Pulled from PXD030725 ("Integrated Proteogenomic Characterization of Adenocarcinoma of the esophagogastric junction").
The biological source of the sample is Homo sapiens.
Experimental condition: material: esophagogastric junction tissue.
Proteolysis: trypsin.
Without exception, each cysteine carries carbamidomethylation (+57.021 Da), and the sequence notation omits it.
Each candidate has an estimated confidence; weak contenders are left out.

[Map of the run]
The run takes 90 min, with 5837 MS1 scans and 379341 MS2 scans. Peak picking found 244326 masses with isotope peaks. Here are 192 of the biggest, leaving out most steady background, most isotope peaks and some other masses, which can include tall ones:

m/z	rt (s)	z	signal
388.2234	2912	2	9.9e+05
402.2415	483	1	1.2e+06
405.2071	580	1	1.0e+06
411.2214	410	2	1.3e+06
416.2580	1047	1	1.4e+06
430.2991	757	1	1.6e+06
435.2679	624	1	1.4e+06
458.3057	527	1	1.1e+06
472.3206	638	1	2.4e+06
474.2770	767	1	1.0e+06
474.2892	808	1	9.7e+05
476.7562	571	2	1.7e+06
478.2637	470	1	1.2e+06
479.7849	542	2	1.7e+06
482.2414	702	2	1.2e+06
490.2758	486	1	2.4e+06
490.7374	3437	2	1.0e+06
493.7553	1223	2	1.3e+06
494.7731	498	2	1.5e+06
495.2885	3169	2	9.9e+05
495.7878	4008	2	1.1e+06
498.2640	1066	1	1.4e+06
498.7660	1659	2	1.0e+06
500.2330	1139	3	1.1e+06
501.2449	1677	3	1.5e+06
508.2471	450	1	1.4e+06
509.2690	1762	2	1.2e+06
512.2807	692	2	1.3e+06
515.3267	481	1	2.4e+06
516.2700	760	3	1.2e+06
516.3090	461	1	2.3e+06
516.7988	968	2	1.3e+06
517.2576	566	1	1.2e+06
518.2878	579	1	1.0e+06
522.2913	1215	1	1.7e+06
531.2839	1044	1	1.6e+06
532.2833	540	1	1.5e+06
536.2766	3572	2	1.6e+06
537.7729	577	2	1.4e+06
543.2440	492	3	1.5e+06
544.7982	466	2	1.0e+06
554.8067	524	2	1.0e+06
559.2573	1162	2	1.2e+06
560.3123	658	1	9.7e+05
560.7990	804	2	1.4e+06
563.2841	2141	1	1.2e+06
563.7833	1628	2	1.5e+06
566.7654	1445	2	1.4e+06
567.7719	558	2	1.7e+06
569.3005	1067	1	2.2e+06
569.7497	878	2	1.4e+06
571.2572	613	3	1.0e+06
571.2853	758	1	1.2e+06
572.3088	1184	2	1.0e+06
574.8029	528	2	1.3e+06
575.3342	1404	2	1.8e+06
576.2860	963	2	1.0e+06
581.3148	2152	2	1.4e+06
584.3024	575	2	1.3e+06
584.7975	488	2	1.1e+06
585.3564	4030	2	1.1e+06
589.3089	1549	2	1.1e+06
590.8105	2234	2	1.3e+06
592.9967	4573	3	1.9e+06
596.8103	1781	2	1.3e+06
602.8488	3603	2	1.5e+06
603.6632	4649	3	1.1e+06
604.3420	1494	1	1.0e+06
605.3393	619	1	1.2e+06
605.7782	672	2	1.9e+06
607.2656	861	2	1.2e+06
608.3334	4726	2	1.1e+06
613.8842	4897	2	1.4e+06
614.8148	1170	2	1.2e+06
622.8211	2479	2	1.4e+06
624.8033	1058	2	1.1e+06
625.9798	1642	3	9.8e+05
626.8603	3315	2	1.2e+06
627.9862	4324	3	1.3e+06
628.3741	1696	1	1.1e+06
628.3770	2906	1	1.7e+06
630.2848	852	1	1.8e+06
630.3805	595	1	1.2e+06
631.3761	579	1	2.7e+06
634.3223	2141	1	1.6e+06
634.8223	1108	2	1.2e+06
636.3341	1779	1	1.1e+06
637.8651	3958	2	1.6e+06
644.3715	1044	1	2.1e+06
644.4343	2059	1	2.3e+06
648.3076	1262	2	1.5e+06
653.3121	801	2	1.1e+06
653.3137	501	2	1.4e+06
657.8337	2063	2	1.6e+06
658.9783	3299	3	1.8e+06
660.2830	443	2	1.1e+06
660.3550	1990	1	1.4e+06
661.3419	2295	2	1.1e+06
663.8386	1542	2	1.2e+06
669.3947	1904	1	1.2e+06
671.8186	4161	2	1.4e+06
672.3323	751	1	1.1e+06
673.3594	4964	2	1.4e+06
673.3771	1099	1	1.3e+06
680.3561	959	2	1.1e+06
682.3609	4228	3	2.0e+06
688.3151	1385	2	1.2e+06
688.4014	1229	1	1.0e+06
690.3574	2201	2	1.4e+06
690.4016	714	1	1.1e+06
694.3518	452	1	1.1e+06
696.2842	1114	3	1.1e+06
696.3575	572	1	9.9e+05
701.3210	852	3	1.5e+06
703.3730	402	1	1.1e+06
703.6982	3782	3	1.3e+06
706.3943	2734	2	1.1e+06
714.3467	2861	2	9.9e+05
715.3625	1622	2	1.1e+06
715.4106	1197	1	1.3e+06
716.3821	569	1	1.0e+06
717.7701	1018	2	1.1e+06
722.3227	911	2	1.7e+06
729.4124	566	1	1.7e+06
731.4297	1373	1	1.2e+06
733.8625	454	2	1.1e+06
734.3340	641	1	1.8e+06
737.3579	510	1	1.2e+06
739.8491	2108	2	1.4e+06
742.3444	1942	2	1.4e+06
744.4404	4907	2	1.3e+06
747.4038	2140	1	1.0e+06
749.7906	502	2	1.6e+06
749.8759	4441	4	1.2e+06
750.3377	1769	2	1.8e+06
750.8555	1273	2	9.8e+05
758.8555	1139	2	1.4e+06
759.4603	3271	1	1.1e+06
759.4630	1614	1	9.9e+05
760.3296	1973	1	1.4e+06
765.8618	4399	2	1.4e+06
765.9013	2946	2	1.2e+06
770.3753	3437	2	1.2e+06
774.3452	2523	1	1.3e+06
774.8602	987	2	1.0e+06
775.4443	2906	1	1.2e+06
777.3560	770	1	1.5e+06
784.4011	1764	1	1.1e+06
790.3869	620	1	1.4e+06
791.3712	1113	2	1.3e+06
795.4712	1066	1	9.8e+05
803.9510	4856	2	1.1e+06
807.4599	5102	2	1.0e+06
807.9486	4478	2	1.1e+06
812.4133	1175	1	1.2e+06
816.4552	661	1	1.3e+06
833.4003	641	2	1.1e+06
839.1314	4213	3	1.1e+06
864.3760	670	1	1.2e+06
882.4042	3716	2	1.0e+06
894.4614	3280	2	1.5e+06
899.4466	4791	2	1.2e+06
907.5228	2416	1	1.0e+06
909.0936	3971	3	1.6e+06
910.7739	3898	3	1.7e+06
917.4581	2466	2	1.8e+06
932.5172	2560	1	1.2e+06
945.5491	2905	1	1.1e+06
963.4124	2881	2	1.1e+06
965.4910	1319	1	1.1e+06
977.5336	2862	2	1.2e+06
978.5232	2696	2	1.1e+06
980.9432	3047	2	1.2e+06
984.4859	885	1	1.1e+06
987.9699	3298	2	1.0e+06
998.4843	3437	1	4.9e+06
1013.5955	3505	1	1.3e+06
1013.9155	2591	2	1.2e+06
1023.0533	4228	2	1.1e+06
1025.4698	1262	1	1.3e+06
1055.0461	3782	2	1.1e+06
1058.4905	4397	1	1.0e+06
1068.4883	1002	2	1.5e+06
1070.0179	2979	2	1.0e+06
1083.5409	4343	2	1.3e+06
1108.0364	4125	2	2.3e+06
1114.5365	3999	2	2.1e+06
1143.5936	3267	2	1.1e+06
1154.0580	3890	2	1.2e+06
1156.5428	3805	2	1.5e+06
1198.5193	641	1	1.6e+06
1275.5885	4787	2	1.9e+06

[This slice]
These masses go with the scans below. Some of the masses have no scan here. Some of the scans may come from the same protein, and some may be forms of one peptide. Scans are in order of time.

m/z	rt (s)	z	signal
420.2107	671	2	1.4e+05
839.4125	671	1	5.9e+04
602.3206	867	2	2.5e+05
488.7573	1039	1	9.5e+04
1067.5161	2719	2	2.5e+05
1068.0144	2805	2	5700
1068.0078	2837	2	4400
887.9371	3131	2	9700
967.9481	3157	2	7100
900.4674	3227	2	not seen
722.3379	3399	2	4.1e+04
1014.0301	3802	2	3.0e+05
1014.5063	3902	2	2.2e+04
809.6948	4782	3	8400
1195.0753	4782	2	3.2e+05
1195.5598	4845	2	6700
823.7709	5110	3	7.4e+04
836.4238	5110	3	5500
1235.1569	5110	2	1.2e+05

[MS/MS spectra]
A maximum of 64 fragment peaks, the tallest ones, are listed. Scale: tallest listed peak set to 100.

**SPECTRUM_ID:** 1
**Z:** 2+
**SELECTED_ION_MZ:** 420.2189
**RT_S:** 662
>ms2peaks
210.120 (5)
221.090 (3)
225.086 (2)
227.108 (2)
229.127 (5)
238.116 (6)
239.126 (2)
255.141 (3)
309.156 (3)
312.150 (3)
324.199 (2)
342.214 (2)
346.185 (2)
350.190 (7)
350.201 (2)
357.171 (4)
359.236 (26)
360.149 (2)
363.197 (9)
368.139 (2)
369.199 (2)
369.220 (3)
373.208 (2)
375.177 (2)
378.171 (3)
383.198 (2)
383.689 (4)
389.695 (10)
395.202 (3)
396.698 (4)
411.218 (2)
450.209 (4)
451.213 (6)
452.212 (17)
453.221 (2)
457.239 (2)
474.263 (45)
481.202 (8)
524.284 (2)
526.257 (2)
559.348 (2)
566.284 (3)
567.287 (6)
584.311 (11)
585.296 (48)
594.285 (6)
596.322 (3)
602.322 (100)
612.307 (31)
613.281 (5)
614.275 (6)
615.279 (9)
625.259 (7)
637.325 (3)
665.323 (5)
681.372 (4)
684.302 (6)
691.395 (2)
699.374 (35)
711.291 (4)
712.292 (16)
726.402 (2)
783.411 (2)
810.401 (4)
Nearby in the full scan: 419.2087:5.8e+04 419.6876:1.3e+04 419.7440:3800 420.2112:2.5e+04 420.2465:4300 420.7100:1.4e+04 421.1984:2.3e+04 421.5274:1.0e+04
Top candidate: GT[Dehydrated]PQDLAR
Probability: 90%
Protein: Talin-1 (TLN1, Q9Y490)
Assigned peaks: y5 = 602.322, y5-NH3 = 585.296, y4 = 474.263, y6 = 699.374, y3 = 359.236, y5-H2O = 584.311, b5 = 481.202, y6++ = 350.190, b3 = 238.116, b6 = 594.285, b7 = 665.323, a3 = 210.120, y2-NH3 = 229.127, y6-H2O = 681.372, int(T[Dehydrated]PQ) = 309.156, a7 = 637.325, p-H2O++ = 411.218, y3-NH3 = 342.214, y4-NH3 = 457.239, y7-NH3++ = 383.198

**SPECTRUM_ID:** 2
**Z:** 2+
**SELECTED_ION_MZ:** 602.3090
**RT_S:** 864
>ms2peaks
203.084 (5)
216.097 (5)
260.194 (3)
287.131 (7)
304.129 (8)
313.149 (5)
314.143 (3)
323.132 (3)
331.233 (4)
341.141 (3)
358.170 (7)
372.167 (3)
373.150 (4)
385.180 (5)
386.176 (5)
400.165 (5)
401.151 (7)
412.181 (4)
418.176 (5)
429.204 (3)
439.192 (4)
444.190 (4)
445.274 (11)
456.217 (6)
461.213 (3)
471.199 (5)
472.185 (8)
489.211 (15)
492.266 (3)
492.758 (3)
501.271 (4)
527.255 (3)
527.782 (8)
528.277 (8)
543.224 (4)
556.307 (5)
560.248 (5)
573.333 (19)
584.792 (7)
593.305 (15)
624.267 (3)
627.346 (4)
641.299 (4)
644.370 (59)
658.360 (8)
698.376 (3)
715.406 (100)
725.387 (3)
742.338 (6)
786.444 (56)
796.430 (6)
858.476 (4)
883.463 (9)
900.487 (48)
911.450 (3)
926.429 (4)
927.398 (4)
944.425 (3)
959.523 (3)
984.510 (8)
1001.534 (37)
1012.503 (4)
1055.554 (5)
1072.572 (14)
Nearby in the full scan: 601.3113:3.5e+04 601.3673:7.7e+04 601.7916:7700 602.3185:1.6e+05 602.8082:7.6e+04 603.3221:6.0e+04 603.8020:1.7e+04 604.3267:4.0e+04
Top candidate: MATNAAAQNAIK
Probability: 99%
Protein: Talin-1 (TLN1, Q9Y490)
Assigned peaks: y7 = 715.406, y6 = 644.370, y8 = 786.444, y9 = 900.487, y10 = 1001.534, y5 = 573.333, b5 = 489.211, p-H2O++ = 593.305, y11 = 1072.572, y4 = 445.274, y9-NH3 = 883.463, y11-H2O++ = 527.782, y10-NH3 = 984.510, b5-NH3 = 472.185, b3 = 304.129, y11-NH3++ = 528.277, int(ATNA) = 358.170, b4-NH3 = 401.151, b4 = 418.176, int(TN) = 216.097, y11-NH3 = 1055.554, y5-NH3 = 556.307, b5-H2O = 471.199, b2 = 203.084, int(AAQN) = 385.180, b4-H2O = 400.165, b6 = 560.248, y6-NH3 = 627.346, b6-NH3 = 543.224, y3 = 331.233, y10++ = 501.271, b10-NH3 = 927.398, int(AQN) = 314.143, y10-H2O++ = 492.266, b10 = 944.425, a5 = 461.213, y10-NH3++ = 492.758, y7-NH3 = 698.376, y2 = 260.194

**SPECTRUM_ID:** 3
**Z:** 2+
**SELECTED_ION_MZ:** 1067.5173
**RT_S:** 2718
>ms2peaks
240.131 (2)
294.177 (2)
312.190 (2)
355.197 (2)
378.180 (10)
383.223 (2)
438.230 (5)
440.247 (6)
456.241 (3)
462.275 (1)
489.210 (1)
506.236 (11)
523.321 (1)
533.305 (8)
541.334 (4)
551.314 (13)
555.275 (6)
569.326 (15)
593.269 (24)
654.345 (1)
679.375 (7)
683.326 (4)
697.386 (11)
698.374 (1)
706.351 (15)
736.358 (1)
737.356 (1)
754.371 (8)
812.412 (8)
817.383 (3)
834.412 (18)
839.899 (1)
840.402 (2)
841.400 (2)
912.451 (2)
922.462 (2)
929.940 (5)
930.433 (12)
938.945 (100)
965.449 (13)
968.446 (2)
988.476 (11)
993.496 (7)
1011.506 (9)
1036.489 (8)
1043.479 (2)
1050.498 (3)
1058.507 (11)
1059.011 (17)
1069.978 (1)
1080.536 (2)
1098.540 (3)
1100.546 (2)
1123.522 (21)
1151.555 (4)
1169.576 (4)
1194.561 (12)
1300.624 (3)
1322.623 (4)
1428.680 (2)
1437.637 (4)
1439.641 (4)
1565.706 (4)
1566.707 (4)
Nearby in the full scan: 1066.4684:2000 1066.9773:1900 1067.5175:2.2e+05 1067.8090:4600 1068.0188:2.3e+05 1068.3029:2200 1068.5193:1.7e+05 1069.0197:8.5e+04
Top candidate: ASVPTIQDQASAMQLSQCAK
Probability: 99%
Protein: Talin-1 (TLN1, Q9Y490)
Assigned peaks: y17++ = 938.945, y5 = 593.269, y10 = 1123.522, y7 = 834.412, p-NH3++ = 1059.011, y6 = 706.351, b6 = 569.326, b6-H2O = 551.314, y8 = 965.449, y11 = 1194.561, y17-NH3++ = 930.433, b7 = 697.386, y18++ = 988.476, y4 = 506.236, p-H2O++ = 1058.507, y3 = 378.180, b10 = 1011.506, y9 = 1036.489, b8 = 812.412, b10-H2O = 993.496, b7-H2O = 679.375, int(PTIQD) = 555.275, int(PTIQ) = 440.247, b5-H2O = 438.230, y17-H2O++ = 929.940, y14 isotope = 1566.707, a6 = 541.334, b12 = 1169.576, y14 = 1565.706, y12 = 1322.623, y13 = 1437.637, b12-H2O = 1151.555, y7-NH3 = 817.383, b11 = 1098.540, b13 = 1300.624, b5 = 456.241, b4 = 355.197, b14 = 1428.680, b3-H2O = 240.131, b9-H2O = 922.462, int(PTI) = 312.190, b11-H2O = 1080.536, y15++ isotope = 840.402, y15++ = 839.899, y4-NH3 = 489.210

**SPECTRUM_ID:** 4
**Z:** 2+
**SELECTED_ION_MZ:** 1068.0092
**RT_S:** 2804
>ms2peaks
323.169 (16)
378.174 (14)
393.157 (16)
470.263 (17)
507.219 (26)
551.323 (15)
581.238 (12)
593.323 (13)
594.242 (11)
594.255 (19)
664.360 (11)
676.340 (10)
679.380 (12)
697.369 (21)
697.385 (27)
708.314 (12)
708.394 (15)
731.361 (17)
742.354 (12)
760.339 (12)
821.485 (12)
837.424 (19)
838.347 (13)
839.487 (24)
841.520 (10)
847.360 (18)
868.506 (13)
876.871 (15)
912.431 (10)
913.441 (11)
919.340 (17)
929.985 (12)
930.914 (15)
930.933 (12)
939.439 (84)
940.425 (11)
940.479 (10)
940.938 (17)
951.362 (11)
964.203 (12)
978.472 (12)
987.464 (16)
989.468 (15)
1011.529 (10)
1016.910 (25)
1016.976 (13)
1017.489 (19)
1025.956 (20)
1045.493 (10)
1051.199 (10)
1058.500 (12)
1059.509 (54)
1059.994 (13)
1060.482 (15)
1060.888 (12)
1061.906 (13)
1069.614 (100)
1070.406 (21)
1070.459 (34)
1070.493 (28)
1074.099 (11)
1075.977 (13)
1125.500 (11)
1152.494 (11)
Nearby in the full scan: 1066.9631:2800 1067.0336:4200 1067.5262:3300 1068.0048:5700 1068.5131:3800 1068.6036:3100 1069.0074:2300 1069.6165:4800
Top candidate: unassigned

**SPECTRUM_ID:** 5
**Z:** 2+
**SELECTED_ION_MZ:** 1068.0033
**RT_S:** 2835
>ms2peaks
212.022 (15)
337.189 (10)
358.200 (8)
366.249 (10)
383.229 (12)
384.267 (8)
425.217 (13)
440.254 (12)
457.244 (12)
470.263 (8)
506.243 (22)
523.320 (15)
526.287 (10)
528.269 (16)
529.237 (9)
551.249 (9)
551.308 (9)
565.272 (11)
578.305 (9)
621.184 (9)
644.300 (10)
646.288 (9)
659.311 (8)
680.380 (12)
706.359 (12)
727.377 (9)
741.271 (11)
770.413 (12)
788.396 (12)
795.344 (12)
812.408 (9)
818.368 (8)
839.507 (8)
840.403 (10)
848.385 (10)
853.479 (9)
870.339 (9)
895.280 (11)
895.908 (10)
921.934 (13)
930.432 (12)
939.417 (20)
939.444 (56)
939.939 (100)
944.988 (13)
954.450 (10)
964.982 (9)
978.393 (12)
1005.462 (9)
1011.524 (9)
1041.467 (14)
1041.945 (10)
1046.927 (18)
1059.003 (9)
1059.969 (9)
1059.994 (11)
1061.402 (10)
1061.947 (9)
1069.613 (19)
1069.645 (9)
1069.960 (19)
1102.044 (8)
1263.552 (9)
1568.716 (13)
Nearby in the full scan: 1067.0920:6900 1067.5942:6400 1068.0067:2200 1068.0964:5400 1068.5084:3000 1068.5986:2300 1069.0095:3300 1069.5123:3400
Top candidate: ASVPTIQDQASAMQ[Deamidated]LSQCAK
Probability: 35%
Competing matches: ASVPTIQDQ[Deamidated]ASAMQLSQCAK (5%)
The site of the modification is ambiguous.
Protein: Talin-1 (TLN1, Q9Y490), if the peptide is right
Assigned peaks (top candidate): y17++ isotope = 939.939, y17++ = 939.444, y4 = 506.243, y17-H2O++ = 930.432, y6 = 706.359, b7-NH3 = 680.380, y15++ = 840.403, b4-H2O = 337.189, p-H2O++ = 1059.003, b8 = 812.408, b10 = 1011.524, b6-H2O = 551.308, y7-NH3 = 818.368

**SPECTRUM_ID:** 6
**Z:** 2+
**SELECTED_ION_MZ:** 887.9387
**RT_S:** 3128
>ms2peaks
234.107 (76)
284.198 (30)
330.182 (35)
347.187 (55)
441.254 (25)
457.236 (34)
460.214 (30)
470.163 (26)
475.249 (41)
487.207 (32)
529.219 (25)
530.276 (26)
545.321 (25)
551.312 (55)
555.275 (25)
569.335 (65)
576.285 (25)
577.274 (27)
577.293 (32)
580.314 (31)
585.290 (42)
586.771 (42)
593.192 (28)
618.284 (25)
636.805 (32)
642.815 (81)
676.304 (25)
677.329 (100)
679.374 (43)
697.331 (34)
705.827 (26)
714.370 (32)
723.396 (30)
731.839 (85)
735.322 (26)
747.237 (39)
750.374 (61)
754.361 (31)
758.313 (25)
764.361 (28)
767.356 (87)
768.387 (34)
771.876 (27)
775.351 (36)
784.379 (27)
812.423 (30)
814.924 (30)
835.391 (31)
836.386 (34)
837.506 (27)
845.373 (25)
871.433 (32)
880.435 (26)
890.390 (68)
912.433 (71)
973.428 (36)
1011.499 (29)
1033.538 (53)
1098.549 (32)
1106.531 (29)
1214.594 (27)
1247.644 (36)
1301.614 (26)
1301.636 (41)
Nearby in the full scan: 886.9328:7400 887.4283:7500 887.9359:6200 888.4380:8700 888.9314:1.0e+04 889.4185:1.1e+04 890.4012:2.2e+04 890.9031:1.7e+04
Compared with scan 3, the neutral mass is about 359.16 Da lighter. Shared peaks include scan 3's b6, b8, b10 and b11. Moved by the same mass: scan 3's y5 to 234.107 (y2 here), y6 to 347.187 (y3 here), y7 to 475.249 (y4 here), y9 to 677.329 (y6 here), y10 to 764.361 (y7 here).
Top candidate: ASVPTIQDQASAMQLSQ
Probability: 99%
Protein: Talin-1 (TLN1, Q9Y490)
Assigned peaks: y6 = 677.329, y2 = 234.107, b6 = 569.335, b6-H2O = 551.312, y3 = 347.187, b7-H2O = 679.374, y4 = 475.249, y4-H2O = 457.236, b11 = 1098.549, y8 = 835.391, b8 = 812.423, b10 = 1011.499, y7 = 764.361, y12-H2O = 1301.614, int(PTIQD) = 555.275

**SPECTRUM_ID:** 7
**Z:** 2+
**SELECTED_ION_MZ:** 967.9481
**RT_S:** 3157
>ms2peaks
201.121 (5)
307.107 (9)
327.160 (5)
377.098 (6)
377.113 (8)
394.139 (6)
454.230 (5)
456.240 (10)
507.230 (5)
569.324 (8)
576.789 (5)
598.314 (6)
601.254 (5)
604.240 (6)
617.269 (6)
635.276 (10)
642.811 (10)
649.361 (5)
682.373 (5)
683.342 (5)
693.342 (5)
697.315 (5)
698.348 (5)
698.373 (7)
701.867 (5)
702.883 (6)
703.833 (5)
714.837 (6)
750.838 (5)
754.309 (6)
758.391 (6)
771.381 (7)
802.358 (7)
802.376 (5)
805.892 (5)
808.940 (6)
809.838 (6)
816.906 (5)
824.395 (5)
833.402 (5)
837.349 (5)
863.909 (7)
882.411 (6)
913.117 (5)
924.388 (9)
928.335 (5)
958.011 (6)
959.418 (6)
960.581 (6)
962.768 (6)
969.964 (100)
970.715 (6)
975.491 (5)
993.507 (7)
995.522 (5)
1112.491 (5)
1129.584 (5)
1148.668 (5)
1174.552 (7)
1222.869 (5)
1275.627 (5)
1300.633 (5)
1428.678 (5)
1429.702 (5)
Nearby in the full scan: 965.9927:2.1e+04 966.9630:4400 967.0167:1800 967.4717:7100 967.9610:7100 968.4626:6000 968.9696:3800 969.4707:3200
Compared with scan 6, this peptide measures about 160.02 Da heavier. Shared peaks include that scan's b6. Shifted by that mass: scan 6's y4 to 635.276 (y5 here), y6 to 837.349 (y7 here), y7 to 924.388 (y8 here).
Top candidate: ASVPTIQDQASAMQLSQC
Probability: 90%
Protein: Talin-1 (TLN1, Q9Y490)
Assigned peaks: y5 = 635.276, b5 = 456.240, y2 = 307.107, y8 = 924.388, y3-NH3 = 377.113, b6 = 569.324, b10-H2O = 993.507, y3 = 394.139, y5-H2O = 617.269, y7 = 837.349, b13 = 1300.633, b14 = 1428.678, y4 = 507.230

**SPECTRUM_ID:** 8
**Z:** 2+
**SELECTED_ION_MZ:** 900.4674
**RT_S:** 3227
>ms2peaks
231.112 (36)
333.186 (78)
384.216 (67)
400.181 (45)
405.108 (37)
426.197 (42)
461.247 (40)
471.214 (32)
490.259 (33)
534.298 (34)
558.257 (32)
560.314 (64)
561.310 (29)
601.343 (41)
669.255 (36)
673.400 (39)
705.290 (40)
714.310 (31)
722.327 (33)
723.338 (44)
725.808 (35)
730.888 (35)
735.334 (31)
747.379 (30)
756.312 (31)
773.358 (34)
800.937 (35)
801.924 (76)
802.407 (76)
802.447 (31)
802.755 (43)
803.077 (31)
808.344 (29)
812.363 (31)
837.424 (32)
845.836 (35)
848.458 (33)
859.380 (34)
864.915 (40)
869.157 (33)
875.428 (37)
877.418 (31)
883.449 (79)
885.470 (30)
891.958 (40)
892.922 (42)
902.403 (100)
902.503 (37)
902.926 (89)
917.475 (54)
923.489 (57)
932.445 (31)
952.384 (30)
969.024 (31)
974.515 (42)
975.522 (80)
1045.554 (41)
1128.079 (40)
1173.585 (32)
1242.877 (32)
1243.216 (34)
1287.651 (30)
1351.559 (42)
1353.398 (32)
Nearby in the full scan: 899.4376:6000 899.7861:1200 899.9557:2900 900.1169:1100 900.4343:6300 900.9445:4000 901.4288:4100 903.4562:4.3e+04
Top candidate: EAAAGLNQAATELVQASR
Probability: 99%
Protein: Talin-1 (TLN1, Q9Y490)
Assigned peaks: y3 = 333.186, y5 = 560.314, b5 = 400.181, y9 = 974.515, y10 = 1045.554, p-NH3++ = 891.958, y4 = 461.247, y6 = 673.400, y7 = 802.447, y8-H2O = 885.470, y12 = 1287.651

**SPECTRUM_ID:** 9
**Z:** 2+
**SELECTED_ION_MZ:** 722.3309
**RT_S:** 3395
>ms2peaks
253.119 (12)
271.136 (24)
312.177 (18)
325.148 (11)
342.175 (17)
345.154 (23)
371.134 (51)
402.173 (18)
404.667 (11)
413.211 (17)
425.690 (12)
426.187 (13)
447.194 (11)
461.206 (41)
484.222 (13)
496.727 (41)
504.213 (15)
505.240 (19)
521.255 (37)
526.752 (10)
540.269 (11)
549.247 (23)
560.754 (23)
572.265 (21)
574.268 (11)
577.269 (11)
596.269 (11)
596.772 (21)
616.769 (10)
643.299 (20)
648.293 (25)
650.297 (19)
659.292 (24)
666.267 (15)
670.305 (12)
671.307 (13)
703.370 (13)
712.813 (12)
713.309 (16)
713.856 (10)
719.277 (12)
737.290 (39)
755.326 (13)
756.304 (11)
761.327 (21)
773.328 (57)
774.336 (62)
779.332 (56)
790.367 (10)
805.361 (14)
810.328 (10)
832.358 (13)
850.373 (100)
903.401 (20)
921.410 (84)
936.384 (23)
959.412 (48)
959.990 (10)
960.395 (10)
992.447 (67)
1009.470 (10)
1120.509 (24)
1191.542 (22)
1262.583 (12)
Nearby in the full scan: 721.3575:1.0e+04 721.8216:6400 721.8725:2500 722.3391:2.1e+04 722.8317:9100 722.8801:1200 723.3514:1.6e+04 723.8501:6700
Top candidate: ALCGFTEAAAQAAY
Probability: 99%
Protein: Talin-1 (TLN1, Q9Y490)
Assigned peaks: b8 = 850.373, b9 = 921.410, b10 = 992.447, b7 = 779.332, a5 = 521.255, y7-NH3 = 648.293, b11 = 1120.509, b5 = 549.247, b3 = 345.154, b12 = 1191.542, b7-H2O = 761.327, b9-H2O = 903.401, b6 = 650.297, b4 = 402.173, int(AAAQ) = 342.175, b8-H2O = 832.358, b13 = 1262.583, y2 = 253.119, y6-NH3 = 577.269

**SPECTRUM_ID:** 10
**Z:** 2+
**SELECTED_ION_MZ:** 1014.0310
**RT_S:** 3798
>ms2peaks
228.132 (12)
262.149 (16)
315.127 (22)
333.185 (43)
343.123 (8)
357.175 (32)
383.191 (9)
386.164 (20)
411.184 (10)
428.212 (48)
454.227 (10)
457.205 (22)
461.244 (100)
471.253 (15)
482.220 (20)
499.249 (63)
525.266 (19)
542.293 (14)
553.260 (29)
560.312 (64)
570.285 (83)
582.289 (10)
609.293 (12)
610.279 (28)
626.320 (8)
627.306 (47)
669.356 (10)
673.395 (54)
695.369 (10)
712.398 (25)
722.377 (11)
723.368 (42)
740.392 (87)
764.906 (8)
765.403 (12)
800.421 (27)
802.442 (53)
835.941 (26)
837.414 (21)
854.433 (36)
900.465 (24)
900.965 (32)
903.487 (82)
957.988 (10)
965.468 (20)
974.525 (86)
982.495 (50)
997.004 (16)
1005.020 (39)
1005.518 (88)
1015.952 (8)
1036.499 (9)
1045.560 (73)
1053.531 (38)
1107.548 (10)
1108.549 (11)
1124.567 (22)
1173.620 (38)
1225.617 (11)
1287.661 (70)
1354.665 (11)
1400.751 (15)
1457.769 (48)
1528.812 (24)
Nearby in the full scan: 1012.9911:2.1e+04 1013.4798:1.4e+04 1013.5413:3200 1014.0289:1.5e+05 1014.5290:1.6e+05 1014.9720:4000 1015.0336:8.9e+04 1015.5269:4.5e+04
Against scan 8, the neutral mass is about 227.13 Da heavier. Shared peaks include that scan's y3, y4, y5, y6, y7, y9, y10 and y12. Moved by the same mass: that scan's b5 to 627.306 (b7 here).
Top candidate: LNEAAAGLNQAATELVQASR
Probability: 99%
Protein: Talin-1 (TLN1, Q9Y490)
Assigned peaks: y4 = 461.244, p-NH3++ = 1005.518, b8 = 740.392, y9 = 974.525, b6 = 570.285, y8 = 903.487, y10 = 1045.560, y12 = 1287.661, y5 = 560.312, b5 = 499.249, y6 = 673.395, y7 = 802.442, b10 = 982.495, y14 = 1457.769, b4 = 428.212, b7 = 627.306, y3 = 333.185, b8-NH3 = 723.368, p-H2O++ = 1005.020, y11 = 1173.620, b11 = 1053.531, b9 = 854.433, b3 = 357.175, y18++ isotope = 900.965, b6-NH3 = 553.260, b7-NH3 = 610.279, y16++ = 800.421, y17++ = 835.941, a8 = 712.398, y18++ = 900.465, y15 = 1528.812, b12 = 1124.567, int(NEA) = 315.127, b9-NH3 = 837.414, b10-NH3 = 965.468, b5-NH3 = 482.220, int(NEAA) = 386.164, y2 = 262.149, a5 = 471.253, y13 = 1400.751, a6 = 542.293, y15++ isotope = 765.403, b7-H2O = 609.293, b2 = 228.132, b14 = 1354.665, b12-NH3 isotope = 1108.549, b13 = 1225.617, b8-H2O = 722.377, b4-NH3 = 411.184, b12-NH3 = 1107.548, b11-NH3 = 1036.499, y15++ = 764.906

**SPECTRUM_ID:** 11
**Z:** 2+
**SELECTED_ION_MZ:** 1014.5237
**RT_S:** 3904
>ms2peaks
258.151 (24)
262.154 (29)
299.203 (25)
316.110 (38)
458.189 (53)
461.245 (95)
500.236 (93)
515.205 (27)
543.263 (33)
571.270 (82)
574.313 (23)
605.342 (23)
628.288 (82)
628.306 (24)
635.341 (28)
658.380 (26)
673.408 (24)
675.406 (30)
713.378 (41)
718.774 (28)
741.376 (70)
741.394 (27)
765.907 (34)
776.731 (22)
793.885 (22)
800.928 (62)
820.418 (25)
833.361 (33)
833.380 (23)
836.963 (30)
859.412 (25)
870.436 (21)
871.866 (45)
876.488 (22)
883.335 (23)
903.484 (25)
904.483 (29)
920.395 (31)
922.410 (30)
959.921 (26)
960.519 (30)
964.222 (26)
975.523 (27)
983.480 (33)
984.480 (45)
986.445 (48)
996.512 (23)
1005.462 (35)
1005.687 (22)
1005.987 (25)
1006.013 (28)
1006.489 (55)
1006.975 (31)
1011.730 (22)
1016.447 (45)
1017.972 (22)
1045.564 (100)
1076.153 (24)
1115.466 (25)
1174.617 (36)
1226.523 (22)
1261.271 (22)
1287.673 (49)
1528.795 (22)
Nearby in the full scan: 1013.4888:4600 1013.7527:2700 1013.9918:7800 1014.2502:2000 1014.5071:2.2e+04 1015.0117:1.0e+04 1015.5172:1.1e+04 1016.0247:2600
Compared with scan 10, this peptide measures about 0.99 Da heavier. Shared peaks include that scan's y2, y4, y6, y8, y10, y12 and y15. Moved by the same mass: that scan's b5 to 500.236, b6 to 571.270, b7 to 628.288, b8 to 741.376, b10 to 983.480.
Top candidate: LN[Deamidated]EAAAGLNQAATELVQASR
Probability: 80%
Protein: Talin-1 (TLN1, Q9Y490), if the peptide is right
Assigned peaks: y10 = 1045.564, y4 = 461.245, b5 = 500.236, b7 = 628.288, b6 = 571.270, b8 = 741.376, y12 = 1287.673, a8 = 713.378, b10 = 983.480, y2 = 262.154, y8 isotope = 904.483, p-NH3++ = 1006.013, y12-H2O++ = 635.341, y8 = 903.484, y6 = 673.408, y15 = 1528.795

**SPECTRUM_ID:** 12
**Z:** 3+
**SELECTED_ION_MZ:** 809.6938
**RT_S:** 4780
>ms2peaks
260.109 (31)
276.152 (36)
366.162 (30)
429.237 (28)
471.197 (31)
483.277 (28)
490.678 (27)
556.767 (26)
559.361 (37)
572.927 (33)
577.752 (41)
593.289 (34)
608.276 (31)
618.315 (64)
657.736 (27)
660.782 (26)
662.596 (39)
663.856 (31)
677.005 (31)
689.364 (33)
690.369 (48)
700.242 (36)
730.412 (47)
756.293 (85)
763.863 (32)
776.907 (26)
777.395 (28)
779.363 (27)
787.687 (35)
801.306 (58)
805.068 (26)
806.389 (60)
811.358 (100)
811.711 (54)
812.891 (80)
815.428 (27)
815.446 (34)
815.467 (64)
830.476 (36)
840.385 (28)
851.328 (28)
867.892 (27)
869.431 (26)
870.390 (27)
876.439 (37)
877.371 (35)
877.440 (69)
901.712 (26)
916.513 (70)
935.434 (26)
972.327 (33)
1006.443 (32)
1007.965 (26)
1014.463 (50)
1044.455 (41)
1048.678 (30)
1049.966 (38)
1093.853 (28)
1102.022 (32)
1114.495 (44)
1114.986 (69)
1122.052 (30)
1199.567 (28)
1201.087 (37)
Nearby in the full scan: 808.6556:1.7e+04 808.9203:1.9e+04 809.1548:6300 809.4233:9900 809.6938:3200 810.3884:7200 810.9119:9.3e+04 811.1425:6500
Top candidate: AQEACGPLEMDSALSVVQNLEK, carrying a calcium ion in place of two protons (+37.947 Da) at an undetermined site
Probability: 40%
Protein: Talin-1 (TLN1, Q9Y490), if the peptide is right
Assigned peaks: y8 = 916.513, y18++ = 1014.463, y6 = 730.412, y20++ = 1114.495, y19++ = 1049.966, y2 = 276.152

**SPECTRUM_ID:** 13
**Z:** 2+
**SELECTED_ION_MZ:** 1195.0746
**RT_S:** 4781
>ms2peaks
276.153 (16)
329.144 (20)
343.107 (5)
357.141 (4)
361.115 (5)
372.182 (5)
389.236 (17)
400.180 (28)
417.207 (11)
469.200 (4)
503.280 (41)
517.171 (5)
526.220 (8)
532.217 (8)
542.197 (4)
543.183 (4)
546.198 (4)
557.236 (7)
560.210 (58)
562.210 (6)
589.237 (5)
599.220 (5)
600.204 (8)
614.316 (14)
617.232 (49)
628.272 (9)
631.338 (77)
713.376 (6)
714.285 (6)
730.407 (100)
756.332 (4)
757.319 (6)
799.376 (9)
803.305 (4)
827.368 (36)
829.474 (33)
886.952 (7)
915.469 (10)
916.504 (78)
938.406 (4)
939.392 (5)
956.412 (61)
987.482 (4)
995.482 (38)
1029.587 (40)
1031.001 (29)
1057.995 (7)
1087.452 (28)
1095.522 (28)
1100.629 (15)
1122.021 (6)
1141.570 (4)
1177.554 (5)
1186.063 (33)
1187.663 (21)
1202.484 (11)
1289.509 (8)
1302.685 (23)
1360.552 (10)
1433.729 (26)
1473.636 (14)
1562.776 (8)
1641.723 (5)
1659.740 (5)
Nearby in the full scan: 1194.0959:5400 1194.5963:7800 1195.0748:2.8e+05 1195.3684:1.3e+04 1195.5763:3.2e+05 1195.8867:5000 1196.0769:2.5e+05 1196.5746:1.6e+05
Top candidate: AQEACGPLEMDSALSVVQNLEK
Probability: 99%
Protein: Talin-1 (TLN1, Q9Y490)
Assigned peaks: y6 = 730.407, y8 = 916.504, y5 = 631.338, b9 = 956.412, b5 = 560.210, b6 = 617.232, y4 = 503.280, y9 = 1029.587, y18++ = 995.482, b8 = 827.368, p-H2O++ = 1186.063, y7 = 829.474, y19++ = 1031.001, y20++ = 1095.522, b4 = 400.180, b10 = 1087.452, y13 = 1433.729, y12 = 1302.685, y11 = 1187.663, b3 = 329.144, y3 = 389.236, y2 = 276.153, y10 = 1100.629, b14 = 1473.636, y5-NH3 = 614.316, b11 = 1202.484, y17++ = 915.469, b13 = 1360.552, a8 = 799.376, b12 = 1289.509, a5 = 532.217, y14 = 1562.776, b6-NH3 = 600.204, y16++ = 886.952, y6-NH3 = 713.376, b7 = 714.285, b16-H2O = 1641.723, a6 = 589.237, b6-H2O = 599.220, int(EAC) = 361.115, b9-NH3 = 939.392, int(EAC-H2O) = 343.107, b16 = 1659.740, b9-H2O = 938.406, b5-NH3 = 543.183, b5-H2O = 542.197

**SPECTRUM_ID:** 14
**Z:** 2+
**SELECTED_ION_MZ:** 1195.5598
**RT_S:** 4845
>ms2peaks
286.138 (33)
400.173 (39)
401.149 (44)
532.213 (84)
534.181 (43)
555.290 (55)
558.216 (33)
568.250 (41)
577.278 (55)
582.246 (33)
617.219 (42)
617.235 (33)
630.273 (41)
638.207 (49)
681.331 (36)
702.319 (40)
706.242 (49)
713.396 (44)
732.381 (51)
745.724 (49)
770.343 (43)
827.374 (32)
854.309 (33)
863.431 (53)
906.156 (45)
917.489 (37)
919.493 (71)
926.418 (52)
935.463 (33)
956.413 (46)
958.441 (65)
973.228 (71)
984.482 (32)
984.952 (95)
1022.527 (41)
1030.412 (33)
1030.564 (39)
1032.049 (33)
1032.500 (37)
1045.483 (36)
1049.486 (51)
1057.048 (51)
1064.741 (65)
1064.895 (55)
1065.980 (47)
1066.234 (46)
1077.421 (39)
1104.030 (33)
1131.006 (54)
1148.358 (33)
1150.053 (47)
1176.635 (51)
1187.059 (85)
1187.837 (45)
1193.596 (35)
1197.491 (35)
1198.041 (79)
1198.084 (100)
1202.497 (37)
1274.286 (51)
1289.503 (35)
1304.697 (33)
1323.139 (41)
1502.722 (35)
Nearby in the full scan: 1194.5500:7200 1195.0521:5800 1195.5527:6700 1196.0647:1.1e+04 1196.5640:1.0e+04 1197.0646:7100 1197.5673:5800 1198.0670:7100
Top candidate: no confident match

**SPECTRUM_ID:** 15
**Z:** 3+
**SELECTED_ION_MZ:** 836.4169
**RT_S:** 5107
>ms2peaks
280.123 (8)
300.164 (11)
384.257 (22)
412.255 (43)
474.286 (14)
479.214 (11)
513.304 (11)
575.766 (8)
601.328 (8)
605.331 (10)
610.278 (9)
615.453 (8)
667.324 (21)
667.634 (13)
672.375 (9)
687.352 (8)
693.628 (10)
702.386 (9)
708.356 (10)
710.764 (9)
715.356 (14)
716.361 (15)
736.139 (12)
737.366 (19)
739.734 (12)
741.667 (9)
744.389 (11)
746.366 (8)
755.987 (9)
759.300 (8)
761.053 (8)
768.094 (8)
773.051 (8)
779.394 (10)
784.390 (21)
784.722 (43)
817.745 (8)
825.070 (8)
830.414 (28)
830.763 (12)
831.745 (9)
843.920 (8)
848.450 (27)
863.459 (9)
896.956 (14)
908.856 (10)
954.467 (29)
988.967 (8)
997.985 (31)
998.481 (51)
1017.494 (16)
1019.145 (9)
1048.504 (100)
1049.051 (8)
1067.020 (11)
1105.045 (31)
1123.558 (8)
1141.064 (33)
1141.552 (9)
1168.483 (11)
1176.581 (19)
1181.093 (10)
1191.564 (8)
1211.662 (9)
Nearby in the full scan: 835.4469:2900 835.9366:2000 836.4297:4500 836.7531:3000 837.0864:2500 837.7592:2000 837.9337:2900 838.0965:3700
Top candidate: none found

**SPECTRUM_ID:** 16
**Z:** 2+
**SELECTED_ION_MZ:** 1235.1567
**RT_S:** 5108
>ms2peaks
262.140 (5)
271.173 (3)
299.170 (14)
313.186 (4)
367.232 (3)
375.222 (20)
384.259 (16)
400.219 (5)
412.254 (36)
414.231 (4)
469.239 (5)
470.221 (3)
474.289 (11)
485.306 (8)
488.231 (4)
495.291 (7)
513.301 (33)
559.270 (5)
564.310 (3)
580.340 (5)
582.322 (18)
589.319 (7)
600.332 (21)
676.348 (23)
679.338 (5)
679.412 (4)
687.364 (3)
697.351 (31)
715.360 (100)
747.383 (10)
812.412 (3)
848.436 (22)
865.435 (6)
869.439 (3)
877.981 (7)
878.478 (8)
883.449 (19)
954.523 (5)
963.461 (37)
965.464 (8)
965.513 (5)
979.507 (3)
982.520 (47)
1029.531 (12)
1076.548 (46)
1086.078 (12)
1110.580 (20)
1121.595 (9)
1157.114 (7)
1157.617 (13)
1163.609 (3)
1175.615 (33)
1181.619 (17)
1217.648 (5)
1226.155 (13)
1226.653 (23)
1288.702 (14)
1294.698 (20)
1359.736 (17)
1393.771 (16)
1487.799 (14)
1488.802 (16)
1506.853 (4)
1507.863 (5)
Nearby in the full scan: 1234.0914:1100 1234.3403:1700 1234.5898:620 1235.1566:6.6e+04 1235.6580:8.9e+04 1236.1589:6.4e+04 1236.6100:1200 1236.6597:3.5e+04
Top candidate: GVAALTSDPAVQAIVLDTASDVLDK
Probability: 99%
Protein: Talin-1 (TLN1, Q9Y490)
Assigned peaks: b8 = 715.360, b11 = 982.520, y10 = 1076.548, y9 = 963.461, b5 = 412.254, y11 = 1175.615, b6 = 513.301, b8-H2O = 697.351, y6 = 676.348, p-NH3++ = 1226.653, y8 = 848.436, b7 = 600.332, b14 = 1294.698, b12 = 1110.580, y3 = 375.222, b10 = 883.449, b7-H2O = 582.322, b13 = 1181.619, y13 = 1359.736, b15 = 1393.771, a5 = 384.259, y14 isotope = 1488.802, y14 = 1487.799, b4 = 299.170, y12 = 1288.702, p-H2O++ = 1226.155, y11-H2O = 1157.617, y21++ = 1086.078, y20++ = 1029.531, y4 = 474.289, y7 = 747.383, y22++ = 1121.595, a6 = 485.306, y17++ isotope = 878.478, y5 = 589.319, y23++ = 1157.114, y17++ = 877.981, b6-H2O = 495.291, b10-H2O = 865.435, y2 = 262.140, a11 = 954.523, b16 isotope = 1507.863, b16 = 1506.853, int(QAI) = 313.186, b9 = 812.412, a8 = 687.364, b13-H2O = 1163.609

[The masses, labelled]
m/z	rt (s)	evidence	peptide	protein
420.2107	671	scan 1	GT[Dehydrated]PQDLAR	TLN1
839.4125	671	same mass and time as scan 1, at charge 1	GT[Dehydrated]PQDLAR	TLN1
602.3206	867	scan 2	MATNAAAQNAIK	TLN1
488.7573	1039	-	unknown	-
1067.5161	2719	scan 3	ASVPTIQDQASAMQLSQCAK	TLN1
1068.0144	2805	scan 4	unknown	-
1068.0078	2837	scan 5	ASVPTIQDQASAMQ[Deamidated]LSQCAK (only a guess)	TLN1, if the peptide is right
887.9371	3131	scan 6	ASVPTIQDQASAMQLSQ	TLN1
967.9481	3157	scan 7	ASVPTIQDQASAMQLSQC	TLN1
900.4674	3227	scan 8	EAAAGLNQAATELVQASR	TLN1
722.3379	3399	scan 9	ALCGFTEAAAQAAY	TLN1
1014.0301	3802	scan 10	LNEAAAGLNQAATELVQASR	TLN1
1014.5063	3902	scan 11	LN[Deamidated]EAAAGLNQAATELVQASR (uncertain)	TLN1, if the peptide is right
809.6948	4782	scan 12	AQEACGPLEMDSALSVVQNLEK plus a calcium ion in place of two protons (+37.947 Da), site not determined (only a guess)	TLN1, if the peptide is right
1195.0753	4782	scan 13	AQEACGPLEMDSALSVVQNLEK	TLN1
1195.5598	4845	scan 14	unknown	-
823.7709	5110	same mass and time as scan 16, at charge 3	GVAALTSDPAVQAIVLDTASDVLDK	TLN1
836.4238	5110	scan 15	unknown	-
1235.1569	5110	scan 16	GVAALTSDPAVQAIVLDTASDVLDK	TLN1

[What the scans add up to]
- Scans 1, 2, 3, 6, 7, 8, 9, 10, 13 and 16: 10 peptides of Talin-1 (TLN1, Q9Y490). These scans cover residues 899-910, 1006-1025, 1041-1062, 1137-1161, 1242-1269 and 1432-1445 of its 2541 residues. Scans 5, 11 and 12 may belong here too.